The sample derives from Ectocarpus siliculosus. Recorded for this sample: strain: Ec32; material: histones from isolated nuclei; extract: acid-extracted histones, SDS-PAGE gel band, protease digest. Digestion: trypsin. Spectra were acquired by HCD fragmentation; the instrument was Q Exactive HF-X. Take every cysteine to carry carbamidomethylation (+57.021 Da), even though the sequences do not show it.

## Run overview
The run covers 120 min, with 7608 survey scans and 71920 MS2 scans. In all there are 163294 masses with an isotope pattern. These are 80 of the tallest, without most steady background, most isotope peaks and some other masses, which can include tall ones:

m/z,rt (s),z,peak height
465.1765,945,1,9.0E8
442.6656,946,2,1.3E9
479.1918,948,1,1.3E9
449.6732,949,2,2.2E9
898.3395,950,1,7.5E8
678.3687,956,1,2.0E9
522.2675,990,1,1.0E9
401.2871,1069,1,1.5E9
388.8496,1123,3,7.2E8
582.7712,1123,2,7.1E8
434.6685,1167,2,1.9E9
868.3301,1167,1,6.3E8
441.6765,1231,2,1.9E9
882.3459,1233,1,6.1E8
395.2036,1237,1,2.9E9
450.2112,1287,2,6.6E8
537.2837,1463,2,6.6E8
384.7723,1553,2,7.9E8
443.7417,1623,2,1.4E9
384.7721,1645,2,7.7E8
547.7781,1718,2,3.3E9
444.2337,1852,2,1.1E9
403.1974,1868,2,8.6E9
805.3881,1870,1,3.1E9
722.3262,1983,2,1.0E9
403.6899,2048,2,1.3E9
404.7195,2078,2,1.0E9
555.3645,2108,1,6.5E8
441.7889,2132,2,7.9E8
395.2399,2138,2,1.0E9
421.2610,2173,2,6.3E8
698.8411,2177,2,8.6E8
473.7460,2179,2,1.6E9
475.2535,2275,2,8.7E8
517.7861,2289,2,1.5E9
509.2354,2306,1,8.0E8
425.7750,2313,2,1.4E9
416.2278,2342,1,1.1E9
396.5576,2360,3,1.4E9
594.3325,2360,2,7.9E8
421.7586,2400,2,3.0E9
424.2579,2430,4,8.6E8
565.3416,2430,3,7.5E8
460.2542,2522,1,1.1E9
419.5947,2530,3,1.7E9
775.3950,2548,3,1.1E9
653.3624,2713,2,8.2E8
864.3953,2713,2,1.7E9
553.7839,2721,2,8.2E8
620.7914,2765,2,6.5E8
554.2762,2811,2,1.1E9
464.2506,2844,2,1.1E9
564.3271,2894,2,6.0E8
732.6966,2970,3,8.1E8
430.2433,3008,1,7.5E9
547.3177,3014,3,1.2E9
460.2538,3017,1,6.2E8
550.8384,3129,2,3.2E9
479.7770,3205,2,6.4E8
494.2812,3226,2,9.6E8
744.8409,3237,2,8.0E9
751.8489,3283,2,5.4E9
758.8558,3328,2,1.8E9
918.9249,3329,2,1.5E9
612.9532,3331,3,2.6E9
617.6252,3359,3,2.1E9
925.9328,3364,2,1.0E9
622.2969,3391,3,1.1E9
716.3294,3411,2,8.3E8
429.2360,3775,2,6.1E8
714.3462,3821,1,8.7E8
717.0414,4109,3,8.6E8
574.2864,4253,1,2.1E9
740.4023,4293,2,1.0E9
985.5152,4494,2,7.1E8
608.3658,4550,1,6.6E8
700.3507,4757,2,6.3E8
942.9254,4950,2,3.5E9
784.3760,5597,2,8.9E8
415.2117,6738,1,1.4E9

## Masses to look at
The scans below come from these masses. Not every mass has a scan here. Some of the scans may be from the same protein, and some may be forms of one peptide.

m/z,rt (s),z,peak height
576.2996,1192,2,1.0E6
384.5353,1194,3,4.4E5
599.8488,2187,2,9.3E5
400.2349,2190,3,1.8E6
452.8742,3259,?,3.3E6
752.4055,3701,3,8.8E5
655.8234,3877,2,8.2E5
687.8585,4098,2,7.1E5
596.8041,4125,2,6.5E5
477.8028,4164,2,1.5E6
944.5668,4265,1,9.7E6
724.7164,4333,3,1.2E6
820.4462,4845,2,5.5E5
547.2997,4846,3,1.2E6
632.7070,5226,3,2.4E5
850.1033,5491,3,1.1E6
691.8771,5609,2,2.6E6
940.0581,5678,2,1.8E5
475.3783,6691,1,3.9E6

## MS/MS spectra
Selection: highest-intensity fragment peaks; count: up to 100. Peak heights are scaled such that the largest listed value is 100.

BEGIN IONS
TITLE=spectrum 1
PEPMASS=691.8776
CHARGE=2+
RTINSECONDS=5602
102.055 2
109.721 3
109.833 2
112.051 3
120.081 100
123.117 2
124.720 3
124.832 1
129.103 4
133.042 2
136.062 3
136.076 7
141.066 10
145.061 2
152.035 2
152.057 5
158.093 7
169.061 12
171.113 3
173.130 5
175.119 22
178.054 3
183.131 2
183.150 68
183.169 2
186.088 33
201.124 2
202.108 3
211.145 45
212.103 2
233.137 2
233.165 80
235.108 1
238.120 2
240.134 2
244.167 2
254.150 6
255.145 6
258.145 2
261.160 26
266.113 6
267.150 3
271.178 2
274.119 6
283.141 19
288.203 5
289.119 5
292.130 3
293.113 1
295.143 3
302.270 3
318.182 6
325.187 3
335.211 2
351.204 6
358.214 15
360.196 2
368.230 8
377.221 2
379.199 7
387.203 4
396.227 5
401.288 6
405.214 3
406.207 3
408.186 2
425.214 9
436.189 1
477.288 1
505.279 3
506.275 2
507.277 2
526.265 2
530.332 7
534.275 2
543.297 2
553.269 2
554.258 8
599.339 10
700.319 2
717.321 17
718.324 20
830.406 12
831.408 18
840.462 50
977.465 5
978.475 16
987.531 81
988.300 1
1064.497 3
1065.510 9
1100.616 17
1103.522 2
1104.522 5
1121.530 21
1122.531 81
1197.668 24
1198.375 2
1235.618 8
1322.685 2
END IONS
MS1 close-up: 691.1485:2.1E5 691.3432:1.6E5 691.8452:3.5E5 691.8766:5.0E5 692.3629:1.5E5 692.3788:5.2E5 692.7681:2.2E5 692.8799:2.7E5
Peptide: ANPLFFYELLR, 99%
Source protein: Uncharacterized protein ycf16 (ycf16, D1J705)
Assignments: y1 175.119; y2 288.203; y3 401.288; y4 530.332; y6 840.462; y7 987.531; y8 1100.616; y9 1197.668; y9 2+ 599.339; b2 186.088; b3 283.141; b4 396.227; b5 543.297; y2-NH3 271.178; b2-NH3 169.061; b3-NH3 266.113; b4-NH3 379.199; b5-NH3 526.265; a2 158.093; a3 255.145; a4 368.230; PL-CO internal 183.150; PL internal 211.145; NP internal 212.103; LF-CO internal 233.165; LF internal 261.160; FF-CO internal 267.150; YE internal 293.113; FF internal 295.143; NPL internal 325.187; PLF internal 358.214; PLFF internal 505.279; FYEL internal 553.269; imm. E 102.055; imm. F 120.081; imm. Y 136.076

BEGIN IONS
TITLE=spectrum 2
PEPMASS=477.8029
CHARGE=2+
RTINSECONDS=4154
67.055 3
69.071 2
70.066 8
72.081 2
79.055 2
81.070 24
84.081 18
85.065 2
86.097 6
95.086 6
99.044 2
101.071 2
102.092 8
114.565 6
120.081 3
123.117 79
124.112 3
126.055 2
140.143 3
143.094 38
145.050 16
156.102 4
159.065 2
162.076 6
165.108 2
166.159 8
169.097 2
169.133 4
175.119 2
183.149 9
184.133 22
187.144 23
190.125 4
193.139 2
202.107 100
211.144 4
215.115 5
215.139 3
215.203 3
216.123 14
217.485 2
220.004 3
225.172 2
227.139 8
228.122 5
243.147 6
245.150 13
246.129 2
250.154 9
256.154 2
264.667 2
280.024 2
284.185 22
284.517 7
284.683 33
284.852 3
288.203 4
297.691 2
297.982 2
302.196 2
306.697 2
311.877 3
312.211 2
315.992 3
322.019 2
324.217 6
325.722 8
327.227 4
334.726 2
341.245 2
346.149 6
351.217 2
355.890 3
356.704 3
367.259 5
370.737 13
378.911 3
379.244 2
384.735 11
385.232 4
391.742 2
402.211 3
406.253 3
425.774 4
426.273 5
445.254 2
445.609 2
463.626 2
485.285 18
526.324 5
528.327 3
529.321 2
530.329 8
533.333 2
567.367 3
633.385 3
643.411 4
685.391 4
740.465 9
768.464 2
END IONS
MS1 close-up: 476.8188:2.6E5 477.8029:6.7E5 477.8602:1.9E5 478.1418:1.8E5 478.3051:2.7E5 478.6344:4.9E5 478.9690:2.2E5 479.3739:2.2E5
Peptide: TIPLLEIR, 90%
Source protein: Uncharacterized protein ycf16 (ycf16, D1J705)
Assignments: y1 175.119; y2 288.203; y4 530.329; y5 643.411; y6 740.465; y6 2+ 370.737; b2 215.139; a2 187.144; imm. P 70.066; imm. L/I 86.097

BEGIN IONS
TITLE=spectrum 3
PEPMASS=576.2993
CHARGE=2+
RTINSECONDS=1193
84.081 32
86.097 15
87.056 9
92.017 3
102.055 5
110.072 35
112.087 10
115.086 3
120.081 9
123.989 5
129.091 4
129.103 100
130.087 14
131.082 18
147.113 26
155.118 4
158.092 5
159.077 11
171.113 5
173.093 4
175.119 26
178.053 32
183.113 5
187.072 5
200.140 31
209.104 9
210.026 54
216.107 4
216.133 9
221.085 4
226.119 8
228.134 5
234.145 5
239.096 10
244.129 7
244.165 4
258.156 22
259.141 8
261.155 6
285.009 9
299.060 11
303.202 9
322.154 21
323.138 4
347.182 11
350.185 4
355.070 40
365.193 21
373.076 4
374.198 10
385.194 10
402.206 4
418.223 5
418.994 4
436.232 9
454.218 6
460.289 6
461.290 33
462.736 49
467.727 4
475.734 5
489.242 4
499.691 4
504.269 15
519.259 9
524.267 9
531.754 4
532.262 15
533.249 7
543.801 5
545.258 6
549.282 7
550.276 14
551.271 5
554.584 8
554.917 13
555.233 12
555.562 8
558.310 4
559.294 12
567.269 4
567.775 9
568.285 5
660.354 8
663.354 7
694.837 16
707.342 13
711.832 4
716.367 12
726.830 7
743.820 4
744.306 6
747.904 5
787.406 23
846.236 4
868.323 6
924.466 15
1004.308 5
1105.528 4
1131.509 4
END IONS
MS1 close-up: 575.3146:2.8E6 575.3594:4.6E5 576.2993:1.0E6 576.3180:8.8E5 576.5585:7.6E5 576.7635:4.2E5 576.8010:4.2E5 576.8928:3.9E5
Peptide: NLHANINNNK, 99%
Source protein: Uncharacterized protein ycf16 (ycf16, D1J705)
Assignments: y1 147.113; y2 261.155; y4 489.242; y6 716.367; y7 787.406; y8 924.466; y8 2+ 462.736; b2 228.134; b3 365.193; b4 436.232; b5 550.276; b6 663.354; y1-H2O 129.103; y1-NH3 130.087; y2-NH3 244.129; y8-NH3 2+ 454.218; b3-H2O 347.182; b4-H2O 418.223; b5-H2O 532.262; b5-NH3 533.249; a1 87.056; a2 200.140; imm. K-NH3 84.081; imm. L/I 86.097; imm. H 110.072

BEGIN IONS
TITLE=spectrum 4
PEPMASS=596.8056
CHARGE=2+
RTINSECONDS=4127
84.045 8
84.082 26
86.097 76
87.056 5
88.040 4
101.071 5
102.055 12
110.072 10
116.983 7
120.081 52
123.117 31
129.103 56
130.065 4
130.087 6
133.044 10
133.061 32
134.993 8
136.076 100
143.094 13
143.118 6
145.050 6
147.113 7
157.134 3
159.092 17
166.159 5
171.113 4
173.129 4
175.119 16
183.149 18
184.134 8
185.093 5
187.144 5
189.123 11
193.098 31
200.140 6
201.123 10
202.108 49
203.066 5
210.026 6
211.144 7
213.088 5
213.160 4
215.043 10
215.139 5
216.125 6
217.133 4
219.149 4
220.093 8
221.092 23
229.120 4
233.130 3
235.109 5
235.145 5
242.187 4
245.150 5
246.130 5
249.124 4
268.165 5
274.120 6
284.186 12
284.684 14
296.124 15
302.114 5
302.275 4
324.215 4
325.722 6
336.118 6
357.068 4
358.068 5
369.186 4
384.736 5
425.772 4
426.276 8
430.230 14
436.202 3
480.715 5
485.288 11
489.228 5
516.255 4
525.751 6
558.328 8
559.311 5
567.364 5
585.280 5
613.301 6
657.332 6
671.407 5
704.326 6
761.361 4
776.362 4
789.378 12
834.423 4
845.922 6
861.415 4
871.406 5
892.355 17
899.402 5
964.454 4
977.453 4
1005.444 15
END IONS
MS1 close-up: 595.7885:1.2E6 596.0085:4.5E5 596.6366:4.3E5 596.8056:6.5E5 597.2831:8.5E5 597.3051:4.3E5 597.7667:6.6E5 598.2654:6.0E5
Peptide: GYDWLKPISN, 99%
Source protein: Uncharacterized protein ycf16 (ycf16, D1J705)
Assignments: y1 133.061; y2 220.093; y4 430.230; y5 558.328; y6 671.407; b2 221.092; b3 336.118; y2-NH3 203.066; a2 193.098; imm. K-NH3 84.082; imm. L/I 86.097; imm. N 87.056; imm. D 88.040; imm. Y 136.076; imm. W 159.092

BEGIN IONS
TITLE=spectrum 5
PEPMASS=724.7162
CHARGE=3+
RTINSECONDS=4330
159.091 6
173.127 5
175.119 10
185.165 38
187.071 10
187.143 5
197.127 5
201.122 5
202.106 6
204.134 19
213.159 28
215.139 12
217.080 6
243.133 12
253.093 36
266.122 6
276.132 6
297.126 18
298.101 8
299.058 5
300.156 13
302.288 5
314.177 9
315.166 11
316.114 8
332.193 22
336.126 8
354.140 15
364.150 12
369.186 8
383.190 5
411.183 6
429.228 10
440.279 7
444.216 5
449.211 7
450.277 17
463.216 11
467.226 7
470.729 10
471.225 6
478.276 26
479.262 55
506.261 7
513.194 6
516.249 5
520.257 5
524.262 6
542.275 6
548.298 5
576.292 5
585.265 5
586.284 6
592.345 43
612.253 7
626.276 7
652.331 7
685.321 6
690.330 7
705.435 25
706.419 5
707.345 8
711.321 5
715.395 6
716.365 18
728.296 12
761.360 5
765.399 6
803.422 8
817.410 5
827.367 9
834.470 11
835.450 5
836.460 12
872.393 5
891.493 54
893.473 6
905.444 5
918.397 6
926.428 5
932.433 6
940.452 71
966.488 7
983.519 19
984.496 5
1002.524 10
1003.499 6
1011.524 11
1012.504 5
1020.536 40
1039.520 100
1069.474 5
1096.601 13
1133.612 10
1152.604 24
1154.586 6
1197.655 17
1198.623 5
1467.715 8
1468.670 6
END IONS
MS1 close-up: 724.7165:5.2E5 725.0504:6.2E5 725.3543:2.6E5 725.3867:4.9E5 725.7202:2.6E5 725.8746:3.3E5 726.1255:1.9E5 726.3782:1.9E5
Peptide: VIAGHPSYDVIEGEILFQGK, 99%
Source protein: Uncharacterized protein ycf16 (ycf16, D1J705)
Assignments: y2 204.134; y3 332.193; y4 479.262; y5 592.345; y6 705.435; y7 834.470; y8 891.493; y9 1020.536; y10 1133.612; b2 213.159; b5 478.276; b9 940.452; b9 2+ 470.729; b10 1039.520; b11 1152.604; b14 1467.715; y3-NH3 315.166; y9-H2O 1002.524; a2 185.165; a10 1011.524; EG internal 187.071; IE-CO internal 215.139; IE internal 243.133; AGH internal 266.122; FQ internal 276.132; EGE-H2O internal 298.101; IEG internal 300.156; EGE internal 316.114

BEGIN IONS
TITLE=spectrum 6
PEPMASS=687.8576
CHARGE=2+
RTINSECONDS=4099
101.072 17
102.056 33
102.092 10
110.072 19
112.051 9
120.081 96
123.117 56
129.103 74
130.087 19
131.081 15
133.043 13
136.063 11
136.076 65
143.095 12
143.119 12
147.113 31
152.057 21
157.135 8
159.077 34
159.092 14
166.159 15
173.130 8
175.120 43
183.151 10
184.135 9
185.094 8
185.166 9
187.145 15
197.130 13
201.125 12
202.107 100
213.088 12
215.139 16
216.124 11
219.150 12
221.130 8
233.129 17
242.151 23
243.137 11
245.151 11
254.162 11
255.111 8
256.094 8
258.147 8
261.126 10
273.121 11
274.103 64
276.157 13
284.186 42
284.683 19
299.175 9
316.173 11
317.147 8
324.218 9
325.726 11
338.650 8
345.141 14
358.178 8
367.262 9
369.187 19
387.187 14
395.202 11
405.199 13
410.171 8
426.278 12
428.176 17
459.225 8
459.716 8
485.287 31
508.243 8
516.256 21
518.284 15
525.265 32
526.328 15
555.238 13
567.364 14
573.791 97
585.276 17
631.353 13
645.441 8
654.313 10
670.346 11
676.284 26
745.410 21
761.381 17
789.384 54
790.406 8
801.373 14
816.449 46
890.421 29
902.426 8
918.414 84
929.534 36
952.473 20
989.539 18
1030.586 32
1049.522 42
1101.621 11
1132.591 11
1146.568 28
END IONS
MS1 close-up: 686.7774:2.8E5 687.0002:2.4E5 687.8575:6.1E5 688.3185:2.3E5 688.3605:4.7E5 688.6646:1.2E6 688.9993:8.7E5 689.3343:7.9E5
Peptide: TGDATLANLLEEK, 99%
Source protein: Uncharacterized protein ycf16 (ycf16, D1J705)
Assignments: y1 147.113; y2 276.157; y3 405.199; y4 518.284; y6 745.410; y7 816.449; y8 929.534; y9 1030.586; y10 1101.621; b2 159.077; b3 274.103; b4 345.141; y1-H2O 129.103; y1-NH3 130.087; y2-H2O 258.147; y3-H2O 387.187; b3-H2O 256.094; b5-H2O 428.176; a2 131.081; a4 317.147; imm. E 102.056

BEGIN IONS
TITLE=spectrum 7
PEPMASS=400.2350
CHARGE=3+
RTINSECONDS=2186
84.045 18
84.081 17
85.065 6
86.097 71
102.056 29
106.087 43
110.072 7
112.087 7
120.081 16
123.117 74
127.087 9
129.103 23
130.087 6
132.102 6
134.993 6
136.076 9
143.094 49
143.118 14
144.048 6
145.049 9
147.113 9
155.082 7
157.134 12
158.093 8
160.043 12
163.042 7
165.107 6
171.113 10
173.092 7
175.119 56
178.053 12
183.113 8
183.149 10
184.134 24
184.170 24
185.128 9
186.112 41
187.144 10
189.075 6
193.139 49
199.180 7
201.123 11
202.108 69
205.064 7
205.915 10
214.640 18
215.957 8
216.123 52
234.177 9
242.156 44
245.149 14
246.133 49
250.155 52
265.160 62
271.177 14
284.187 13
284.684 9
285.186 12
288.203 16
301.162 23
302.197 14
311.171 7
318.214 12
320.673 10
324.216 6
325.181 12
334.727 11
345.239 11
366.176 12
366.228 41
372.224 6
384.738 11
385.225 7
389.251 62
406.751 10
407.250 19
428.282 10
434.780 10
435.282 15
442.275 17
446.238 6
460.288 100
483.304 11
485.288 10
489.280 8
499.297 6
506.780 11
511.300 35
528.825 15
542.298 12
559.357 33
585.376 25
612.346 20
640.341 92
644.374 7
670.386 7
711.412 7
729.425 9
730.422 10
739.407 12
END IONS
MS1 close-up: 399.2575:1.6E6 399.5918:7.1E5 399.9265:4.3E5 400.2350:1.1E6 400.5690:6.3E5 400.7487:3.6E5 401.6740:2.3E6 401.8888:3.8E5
Peptide: GSRPLEVATLR, 99%
Source protein: Uncharacterized protein (Esi_0049_0049, D7G2X3)
Assignments: y1 175.119; y2 288.203; y3 389.251; y4 460.288; y5 559.357; b3 301.162; b5 511.300; b6 640.341; b6 2+ 320.673; b7 739.407; y1-NH3 158.093; y2-NH3 271.177; y3-NH3 372.224; y4-H2O 442.275; y6-H2O 670.386; a5 483.304; a6 612.346; a7 711.412; imm. E-H2O 84.045; imm. L/I 86.097; imm. E 102.056; imm. R-NH3 112.087

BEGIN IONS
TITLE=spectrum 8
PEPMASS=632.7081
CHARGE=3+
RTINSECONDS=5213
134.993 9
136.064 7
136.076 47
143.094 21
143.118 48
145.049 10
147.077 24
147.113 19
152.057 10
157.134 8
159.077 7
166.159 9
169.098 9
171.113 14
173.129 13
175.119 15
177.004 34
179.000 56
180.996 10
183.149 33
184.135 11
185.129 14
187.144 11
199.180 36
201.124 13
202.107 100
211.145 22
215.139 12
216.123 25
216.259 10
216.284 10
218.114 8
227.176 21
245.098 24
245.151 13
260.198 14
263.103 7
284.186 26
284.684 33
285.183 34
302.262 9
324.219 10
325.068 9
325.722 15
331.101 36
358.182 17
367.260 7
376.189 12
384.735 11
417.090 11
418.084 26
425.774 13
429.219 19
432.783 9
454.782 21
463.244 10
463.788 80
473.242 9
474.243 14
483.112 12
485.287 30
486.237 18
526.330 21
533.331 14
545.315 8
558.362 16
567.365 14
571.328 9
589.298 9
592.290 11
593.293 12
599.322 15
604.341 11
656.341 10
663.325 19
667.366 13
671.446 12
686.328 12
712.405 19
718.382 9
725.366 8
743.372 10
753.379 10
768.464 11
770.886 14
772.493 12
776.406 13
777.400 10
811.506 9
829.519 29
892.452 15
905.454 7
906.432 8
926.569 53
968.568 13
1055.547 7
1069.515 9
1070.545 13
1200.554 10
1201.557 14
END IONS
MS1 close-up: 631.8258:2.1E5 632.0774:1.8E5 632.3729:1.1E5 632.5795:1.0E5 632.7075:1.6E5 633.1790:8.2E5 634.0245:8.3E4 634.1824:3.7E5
Peptide: LLPM(+15.99)LAGIGSPGTIQAVLK selected as M+1, 99%
Source protein: Uncharacterized protein (Esi_0049_0049, D7G2X3)
Assignments: y1 147.113; y2 260.198; y5 558.362; y6 671.446; y7 772.493; y8 829.519; y9 926.569; y9 2+ 463.788; b2 227.176; b7 712.405; y8-H2O 811.506; y9-H2O 2+ 454.782; a2 199.180

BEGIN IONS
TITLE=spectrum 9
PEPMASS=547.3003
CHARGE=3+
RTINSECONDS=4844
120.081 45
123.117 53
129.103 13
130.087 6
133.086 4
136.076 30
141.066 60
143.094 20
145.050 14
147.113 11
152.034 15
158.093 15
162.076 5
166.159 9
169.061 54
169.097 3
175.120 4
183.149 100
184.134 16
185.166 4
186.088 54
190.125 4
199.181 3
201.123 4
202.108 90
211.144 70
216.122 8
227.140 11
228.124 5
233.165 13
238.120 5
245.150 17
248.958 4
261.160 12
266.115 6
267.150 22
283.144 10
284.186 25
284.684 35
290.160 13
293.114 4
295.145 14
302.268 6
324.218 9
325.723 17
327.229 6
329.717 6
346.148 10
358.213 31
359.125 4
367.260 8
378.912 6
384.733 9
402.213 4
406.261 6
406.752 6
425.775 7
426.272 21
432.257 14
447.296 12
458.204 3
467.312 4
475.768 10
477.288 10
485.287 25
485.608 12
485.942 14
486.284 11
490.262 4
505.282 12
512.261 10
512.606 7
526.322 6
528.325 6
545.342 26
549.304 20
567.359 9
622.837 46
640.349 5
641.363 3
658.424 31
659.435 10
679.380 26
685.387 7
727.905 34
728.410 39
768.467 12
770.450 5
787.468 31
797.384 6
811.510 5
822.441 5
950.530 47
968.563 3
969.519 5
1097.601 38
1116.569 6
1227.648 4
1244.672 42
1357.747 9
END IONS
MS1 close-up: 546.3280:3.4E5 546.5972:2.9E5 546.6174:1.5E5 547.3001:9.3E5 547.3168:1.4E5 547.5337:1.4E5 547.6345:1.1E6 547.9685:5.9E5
Against scan 1, this peptide measures about 257.14 Da heavier. Recurring here: scan 1's b2 and b3. Shifted by that mass: scan 1's y1 to 432.257 (y3 here), y2 to 545.342 (y4 here), y3 to 658.424 (y5 here), y4 to 787.468 (y6 here), y6 to 1097.601 (y8 here).
Peptide: ANPLFFYELLREK, 99%
Source protein: Uncharacterized protein ycf16 (ycf16, D1J705)
Assignments: y1 147.113; y3 432.257; y4 545.342; y5 658.424; y5 2+ 329.717; y6 787.468; y7 950.530; y7 2+ 475.768; y8 1097.601; y8 2+ 549.304; y9 1244.672; y9 2+ 622.837; y10 1357.747; y10 2+ 679.380; y11 2+ 727.905; y11 3+ 485.608; b2 186.088; b3 283.144; y1-H2O 129.103; y1-NH3 130.087; y9-NH3 1227.648; b2-NH3 169.061; b3-NH3 266.115; a2 158.093; PLF internal 358.213; FFY internal 458.204; PLFF internal 505.282; PLFFYE internal 797.384; imm. F 120.081; imm. Y 136.076; y11 3+ 13C 485.942; y11 2+ 13C 728.410

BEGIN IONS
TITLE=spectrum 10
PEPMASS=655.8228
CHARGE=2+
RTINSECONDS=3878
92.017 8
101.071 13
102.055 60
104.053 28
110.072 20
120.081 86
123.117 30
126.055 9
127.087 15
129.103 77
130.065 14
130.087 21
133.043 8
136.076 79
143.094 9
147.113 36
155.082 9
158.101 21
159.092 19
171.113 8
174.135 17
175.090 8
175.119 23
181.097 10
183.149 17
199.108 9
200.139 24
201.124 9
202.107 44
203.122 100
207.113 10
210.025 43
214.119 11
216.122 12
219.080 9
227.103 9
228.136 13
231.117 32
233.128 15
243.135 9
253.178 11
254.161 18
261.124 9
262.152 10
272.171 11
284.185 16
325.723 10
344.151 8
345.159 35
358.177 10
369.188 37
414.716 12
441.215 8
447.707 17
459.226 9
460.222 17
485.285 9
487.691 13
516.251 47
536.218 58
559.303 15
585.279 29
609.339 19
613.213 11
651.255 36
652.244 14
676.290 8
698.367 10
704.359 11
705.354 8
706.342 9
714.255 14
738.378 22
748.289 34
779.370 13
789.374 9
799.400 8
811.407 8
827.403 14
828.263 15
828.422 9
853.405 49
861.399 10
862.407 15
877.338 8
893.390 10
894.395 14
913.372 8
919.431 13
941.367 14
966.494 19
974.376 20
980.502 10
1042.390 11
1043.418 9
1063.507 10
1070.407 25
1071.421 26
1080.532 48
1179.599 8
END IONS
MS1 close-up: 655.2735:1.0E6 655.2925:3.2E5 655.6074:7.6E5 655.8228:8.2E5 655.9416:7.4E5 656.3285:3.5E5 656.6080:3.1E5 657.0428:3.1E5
Peptide: MVNLDESFISR, 99%
Source protein: Uncharacterized protein ycf16 (ycf16, D1J705)
Assignments: y1 175.119; y2 262.152; y5 609.339; y6 738.378; y7 853.405; y8 966.494; y9 1080.532; y10 1179.599; b2 231.117; b3 345.159; y9-NH3 1063.507; b4-NH3 441.215; a2 203.122; imm. E 102.055; imm. M 104.053; imm. F 120.081

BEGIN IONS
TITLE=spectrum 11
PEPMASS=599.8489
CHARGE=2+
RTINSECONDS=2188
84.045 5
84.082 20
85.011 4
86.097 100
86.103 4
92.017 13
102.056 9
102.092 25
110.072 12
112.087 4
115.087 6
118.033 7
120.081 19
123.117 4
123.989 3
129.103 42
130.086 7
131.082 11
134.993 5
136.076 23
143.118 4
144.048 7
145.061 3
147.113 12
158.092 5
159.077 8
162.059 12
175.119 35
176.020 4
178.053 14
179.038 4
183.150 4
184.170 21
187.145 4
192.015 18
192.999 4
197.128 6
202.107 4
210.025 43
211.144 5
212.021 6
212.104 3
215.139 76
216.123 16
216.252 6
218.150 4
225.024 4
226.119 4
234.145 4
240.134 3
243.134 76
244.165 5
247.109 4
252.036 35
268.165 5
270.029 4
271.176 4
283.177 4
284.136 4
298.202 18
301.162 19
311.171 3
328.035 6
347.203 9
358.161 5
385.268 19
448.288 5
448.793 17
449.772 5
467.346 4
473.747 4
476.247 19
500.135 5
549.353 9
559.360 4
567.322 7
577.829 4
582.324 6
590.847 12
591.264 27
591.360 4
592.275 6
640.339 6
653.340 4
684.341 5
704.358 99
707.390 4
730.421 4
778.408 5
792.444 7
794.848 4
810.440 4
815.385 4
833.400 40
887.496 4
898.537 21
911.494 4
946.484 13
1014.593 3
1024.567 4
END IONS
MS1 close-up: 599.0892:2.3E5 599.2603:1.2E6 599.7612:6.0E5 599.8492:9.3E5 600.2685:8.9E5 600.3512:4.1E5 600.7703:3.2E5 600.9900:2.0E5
The same neutral mass as scan 7, in a different charge state and at about the same time. Recurring here: that scan's b3, b6, y1 and y5.
Peptide: GSRPLEVATLR, 99%
Source protein: Uncharacterized protein (Esi_0049_0049, D7G2X3)
Assignments: y1 175.119; y5 559.360; y8 898.537; y8 2+ 449.772; b2 145.061; b3 301.162; b6 640.339; b8 810.440; b9 911.494; b10 1024.567; y1-NH3 158.092; y2-NH3 271.176; b3-NH3 284.136; b8-H2O 792.444; parent-H2O 2+ 590.847; imm. E-H2O 84.045; imm. L/I 86.097; imm. E 102.056; imm. R-NH3 112.087

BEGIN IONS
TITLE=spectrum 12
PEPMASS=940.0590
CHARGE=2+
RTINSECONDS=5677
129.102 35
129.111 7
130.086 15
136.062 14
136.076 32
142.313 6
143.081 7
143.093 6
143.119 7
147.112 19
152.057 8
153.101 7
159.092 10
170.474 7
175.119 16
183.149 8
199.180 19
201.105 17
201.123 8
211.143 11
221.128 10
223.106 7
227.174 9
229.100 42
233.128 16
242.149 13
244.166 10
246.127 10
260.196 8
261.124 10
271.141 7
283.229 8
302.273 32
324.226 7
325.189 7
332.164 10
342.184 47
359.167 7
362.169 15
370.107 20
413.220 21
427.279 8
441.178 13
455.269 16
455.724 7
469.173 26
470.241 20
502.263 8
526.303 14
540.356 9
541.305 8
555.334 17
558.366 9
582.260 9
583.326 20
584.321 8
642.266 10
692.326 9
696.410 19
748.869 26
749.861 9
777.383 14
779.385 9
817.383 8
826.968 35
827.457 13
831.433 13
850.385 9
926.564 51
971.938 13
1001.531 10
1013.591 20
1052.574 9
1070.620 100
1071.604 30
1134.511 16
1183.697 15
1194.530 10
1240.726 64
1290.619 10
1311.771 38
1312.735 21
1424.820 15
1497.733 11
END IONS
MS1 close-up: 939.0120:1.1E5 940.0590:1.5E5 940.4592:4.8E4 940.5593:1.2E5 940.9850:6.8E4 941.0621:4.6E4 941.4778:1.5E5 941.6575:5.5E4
Peptide: LLPMLAGIGSPGTIQAVLK, 99%
Source protein: Uncharacterized protein (Esi_0049_0049, D7G2X3)
Assignments: y1 147.112; y2 260.196; y5 558.366; y9 926.564; y10 1013.591; y11 1070.620; y12 1183.697; y13 1240.726; y14 1311.771; y15 1424.820; y17 2+ 826.968; b2 227.174; b3 324.226; b4 455.269; b7 696.410; y1-H2O 129.102; y1-NH3 130.086; a2 199.180; LAG internal 242.149; LPM internal 342.184; PMLA internal 413.220; PMLAG internal 470.241; PMLAGI internal 583.326

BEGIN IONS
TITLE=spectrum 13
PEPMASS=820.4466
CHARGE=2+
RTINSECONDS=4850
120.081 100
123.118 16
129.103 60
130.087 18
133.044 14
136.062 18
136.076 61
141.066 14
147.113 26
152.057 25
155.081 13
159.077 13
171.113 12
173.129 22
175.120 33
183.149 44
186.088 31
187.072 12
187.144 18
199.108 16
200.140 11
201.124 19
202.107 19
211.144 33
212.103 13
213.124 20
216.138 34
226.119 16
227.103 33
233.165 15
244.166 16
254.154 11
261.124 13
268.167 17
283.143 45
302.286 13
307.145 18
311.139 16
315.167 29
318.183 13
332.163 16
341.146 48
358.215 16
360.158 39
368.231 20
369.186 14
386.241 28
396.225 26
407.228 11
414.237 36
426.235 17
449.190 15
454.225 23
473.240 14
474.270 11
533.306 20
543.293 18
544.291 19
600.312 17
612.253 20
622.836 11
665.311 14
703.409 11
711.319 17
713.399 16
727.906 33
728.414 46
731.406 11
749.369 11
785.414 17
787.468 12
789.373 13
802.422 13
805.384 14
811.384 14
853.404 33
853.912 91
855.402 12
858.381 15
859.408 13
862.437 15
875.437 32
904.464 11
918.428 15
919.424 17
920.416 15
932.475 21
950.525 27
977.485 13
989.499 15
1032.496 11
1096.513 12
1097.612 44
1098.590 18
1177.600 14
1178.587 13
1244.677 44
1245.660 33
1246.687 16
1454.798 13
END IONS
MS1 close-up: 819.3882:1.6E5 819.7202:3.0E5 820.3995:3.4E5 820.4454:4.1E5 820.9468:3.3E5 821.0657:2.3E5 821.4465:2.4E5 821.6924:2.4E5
The same neutral mass as scan 9, in a different charge state and at about the same time. The peaks in common include that scan's b3, y1, y6, y7, y8, y9, y9 2+ and y11 2+.
Peptide: ANPLFFYELLREK, 99%
Source protein: Uncharacterized protein ycf16 (ycf16, D1J705)
Assignments: y1 147.113; y6 787.468; y7 950.525; y8 1097.612; y9 1244.677; y9 2+ 622.836; y11 1454.798; y11 2+ 727.906; b2 186.088; b3 283.143; b4 396.225; b5 543.293; y1-H2O 129.103; y1-NH3 130.087; a4 368.231; PLF internal 358.215; imm. F 120.081; imm. Y 136.076; y11 2+ 13C 728.414

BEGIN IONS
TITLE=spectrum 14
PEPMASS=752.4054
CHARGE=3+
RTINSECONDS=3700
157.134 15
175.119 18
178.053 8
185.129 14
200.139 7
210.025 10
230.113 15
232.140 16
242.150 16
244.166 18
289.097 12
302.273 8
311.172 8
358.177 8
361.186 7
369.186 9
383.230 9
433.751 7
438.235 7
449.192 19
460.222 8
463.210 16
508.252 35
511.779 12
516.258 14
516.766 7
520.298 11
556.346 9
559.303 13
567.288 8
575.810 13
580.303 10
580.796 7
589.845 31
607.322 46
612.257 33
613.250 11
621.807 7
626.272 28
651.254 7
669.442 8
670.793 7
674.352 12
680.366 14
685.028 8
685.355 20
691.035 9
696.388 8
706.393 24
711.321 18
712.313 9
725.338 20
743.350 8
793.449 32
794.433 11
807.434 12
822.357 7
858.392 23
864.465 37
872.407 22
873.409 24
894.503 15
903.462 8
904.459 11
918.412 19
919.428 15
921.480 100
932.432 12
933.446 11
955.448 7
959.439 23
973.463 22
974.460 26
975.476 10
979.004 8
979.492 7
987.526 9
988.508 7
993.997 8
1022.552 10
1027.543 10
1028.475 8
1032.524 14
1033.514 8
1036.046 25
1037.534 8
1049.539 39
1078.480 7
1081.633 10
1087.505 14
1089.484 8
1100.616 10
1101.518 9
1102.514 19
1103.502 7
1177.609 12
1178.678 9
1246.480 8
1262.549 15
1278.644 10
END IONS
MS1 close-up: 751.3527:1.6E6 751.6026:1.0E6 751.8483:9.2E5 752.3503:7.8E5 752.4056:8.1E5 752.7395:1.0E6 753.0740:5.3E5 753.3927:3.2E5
Peptide: LAPPDKELITQQGGTVVFEGR, 99%
Source protein: Uncharacterized protein (Esi_0049_0049, D7G2X3)
Assignments: y1 175.119; y2 232.140; y3 361.186; y4 508.252; y5 607.322; y6 706.393; y7 807.434; y9 921.480; y10 1049.539; y11 1177.609; y12 1278.644; y18 2+ 987.526; y19 2+ 1036.046; y19 3+ 691.035; b2 185.129; b13 2+ 696.388; y9-H2O 903.462; y9-NH3 904.459; y10-NH3 1032.524; y10-NH3 2+ 516.766; y11-H2O 2+ 580.303; y11-NH3 2+ 580.796; y18-NH3 2+ 979.004; y19-NH3 2+ 1027.543; a2 157.134; PPDK internal 438.235; PPDKEL internal 680.366

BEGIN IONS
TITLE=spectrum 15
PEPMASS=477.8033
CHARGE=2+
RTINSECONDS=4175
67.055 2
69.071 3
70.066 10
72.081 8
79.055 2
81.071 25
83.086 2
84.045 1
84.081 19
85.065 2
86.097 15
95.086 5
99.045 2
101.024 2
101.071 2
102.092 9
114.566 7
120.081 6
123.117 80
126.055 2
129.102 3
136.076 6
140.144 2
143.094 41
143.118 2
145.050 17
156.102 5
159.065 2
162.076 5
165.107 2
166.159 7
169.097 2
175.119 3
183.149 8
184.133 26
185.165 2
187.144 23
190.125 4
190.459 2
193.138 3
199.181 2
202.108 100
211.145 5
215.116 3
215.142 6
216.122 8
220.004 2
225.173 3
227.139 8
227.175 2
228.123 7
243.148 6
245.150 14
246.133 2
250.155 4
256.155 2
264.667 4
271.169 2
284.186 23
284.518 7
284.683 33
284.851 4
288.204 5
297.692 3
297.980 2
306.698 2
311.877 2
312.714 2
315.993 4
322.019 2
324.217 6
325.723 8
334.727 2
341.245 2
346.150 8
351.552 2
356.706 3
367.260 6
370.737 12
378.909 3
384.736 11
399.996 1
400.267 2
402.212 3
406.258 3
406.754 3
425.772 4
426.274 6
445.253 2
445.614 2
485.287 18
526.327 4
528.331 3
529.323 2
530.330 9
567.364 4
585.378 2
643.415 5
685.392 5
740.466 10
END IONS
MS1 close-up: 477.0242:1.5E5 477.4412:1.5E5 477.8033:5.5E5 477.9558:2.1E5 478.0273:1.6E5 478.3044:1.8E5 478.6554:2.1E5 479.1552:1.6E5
Same precursor as scan 2 and at about the same time. Shared peaks include scan 2's b2, y1, y2, y4, y5, y6 and y6 2+.
Peptide: TIPLLEIR, 90%
Source protein: Uncharacterized protein ycf16 (ycf16, D1J705)
Assignments: y1 175.119; y2 288.204; y4 530.330; y5 643.415; y6 740.466; y6 2+ 370.737; b2 215.142; a2 187.144; imm. P 70.066; imm. E-H2O 84.045; imm. L/I 86.097

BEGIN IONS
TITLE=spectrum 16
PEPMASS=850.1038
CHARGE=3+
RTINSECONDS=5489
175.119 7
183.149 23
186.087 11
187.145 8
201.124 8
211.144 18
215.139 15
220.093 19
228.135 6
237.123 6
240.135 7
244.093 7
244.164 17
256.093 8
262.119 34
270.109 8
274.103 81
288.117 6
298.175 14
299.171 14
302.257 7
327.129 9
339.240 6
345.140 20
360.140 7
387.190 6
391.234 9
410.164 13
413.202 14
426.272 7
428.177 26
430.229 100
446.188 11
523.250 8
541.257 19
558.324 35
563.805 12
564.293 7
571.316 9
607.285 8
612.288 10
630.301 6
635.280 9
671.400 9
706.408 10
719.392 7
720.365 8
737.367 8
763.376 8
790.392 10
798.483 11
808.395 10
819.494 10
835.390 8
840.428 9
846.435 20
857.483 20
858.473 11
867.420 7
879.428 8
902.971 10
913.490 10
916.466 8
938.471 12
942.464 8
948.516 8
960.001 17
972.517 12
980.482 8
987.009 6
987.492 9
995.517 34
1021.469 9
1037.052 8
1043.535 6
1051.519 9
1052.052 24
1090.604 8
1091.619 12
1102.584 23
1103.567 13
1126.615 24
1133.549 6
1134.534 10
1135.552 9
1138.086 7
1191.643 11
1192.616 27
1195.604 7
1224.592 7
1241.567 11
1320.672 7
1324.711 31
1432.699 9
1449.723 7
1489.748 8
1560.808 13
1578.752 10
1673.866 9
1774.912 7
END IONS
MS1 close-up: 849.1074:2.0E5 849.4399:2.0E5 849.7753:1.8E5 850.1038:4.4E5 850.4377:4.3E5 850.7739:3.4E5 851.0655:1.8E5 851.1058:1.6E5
Relative to scan 6, the neutral mass is about 1173.59 Da heavier. The peaks in common include that scan's b3 and b4. Shifted by that mass: that scan's y2 to 1449.723 (y12 here).
Peptide: TGDATLANLLEEKGYDWLKPISN, 99%
Source protein: Uncharacterized protein ycf16 (ycf16, D1J705)
Assignments: y2 220.093; y4 430.229; y5 558.324; y6 671.400; y7 857.483; y8 972.517; y10 1192.616; y11 1320.672; y12 1449.723; y13 1578.752; y14 2+ 846.435; y15 2+ 902.971; y16 2+ 960.001; y17 2+ 995.517; y18 2+ 1052.052; y19 2+ 1102.584; y20 2+ 1138.086; y21 2+ 1195.604; b3 274.103; b4 345.140; b5 446.188; b7 630.301; y4-NH3 413.202; y12-NH3 1432.699; y14-H2O 1673.866; y17-NH3 2+ 987.009; y18-NH3 2+ 1043.535; b3-H2O 256.093; b4-H2O 327.129; b5-H2O 428.177; b6-H2O 541.257; b7-H2O 612.288; b18-NH3 2+ 987.492; b19-NH3 2+ 1051.519; AN internal 186.087; TL-CO internal 187.145; IS internal 201.124; TL internal 215.139; NL internal 228.135; GDA internal 244.093; DAT-H2O internal 270.109; DAT internal 288.117; PIS internal 298.175; LAN internal 299.171; LKP internal 339.240; EEK internal 387.190; KPIS internal 426.272
Probable second peptide in the scan: LPEAADTATANADLTDGVLTITFPK, 3+, precursor 849.11. Ions: b2 211.144; y2 244.164; y3 391.234; y6 706.408; y7 819.494; b13 1241.567

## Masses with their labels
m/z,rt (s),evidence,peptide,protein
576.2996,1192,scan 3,NLHANINNNK,ycf16
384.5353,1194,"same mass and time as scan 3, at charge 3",NLHANINNNK,ycf16
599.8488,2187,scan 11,GSRPLEVATLR,Uncharacterized protein (D7G2X3)
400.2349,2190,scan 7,GSRPLEVATLR,Uncharacterized protein (D7G2X3)
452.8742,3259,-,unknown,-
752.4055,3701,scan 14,LAPPDKELITQQGGTVVFEGR,Uncharacterized protein (D7G2X3)
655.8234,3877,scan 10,MVNLDESFISR,ycf16
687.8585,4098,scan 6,TGDATLANLLEEK,ycf16
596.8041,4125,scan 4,GYDWLKPISN,ycf16
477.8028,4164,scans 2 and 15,TIPLLEIR,ycf16
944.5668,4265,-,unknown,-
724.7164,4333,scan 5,VIAGHPSYDVIEGEILFQGK,ycf16
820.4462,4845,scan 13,ANPLFFYELLREK,ycf16
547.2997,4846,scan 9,ANPLFFYELLREK,ycf16
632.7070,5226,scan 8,LLPM(+15.99)LAGIGSPGTIQAVLK selected as M+1,Uncharacterized protein (D7G2X3)
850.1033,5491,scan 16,TGDATLANLLEEKGYDWLKPISN,ycf16
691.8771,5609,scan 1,ANPLFFYELLR,ycf16
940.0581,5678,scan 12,LLPMLAGIGSPGTIQAVLK,Uncharacterized protein (D7G2X3)
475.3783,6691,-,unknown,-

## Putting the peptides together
- Scans 1, 2, 3, 4, 5, 6, 9, 10, 13, 15 and 16: 9 peptides of Uncharacterized protein ycf16 (ycf16, D1J705). These scans cover residues 5-22, 53-72, 122-134, 137-147 and 235-257 of its 257 residues.
- Scans 7, 8, 11, 12 and 14: 3 peptides of Uncharacterized protein (Esi_0049_0049, D7G2X3). These scans cover residues 146-164, 196-206 and 220-240 of its 268 residues.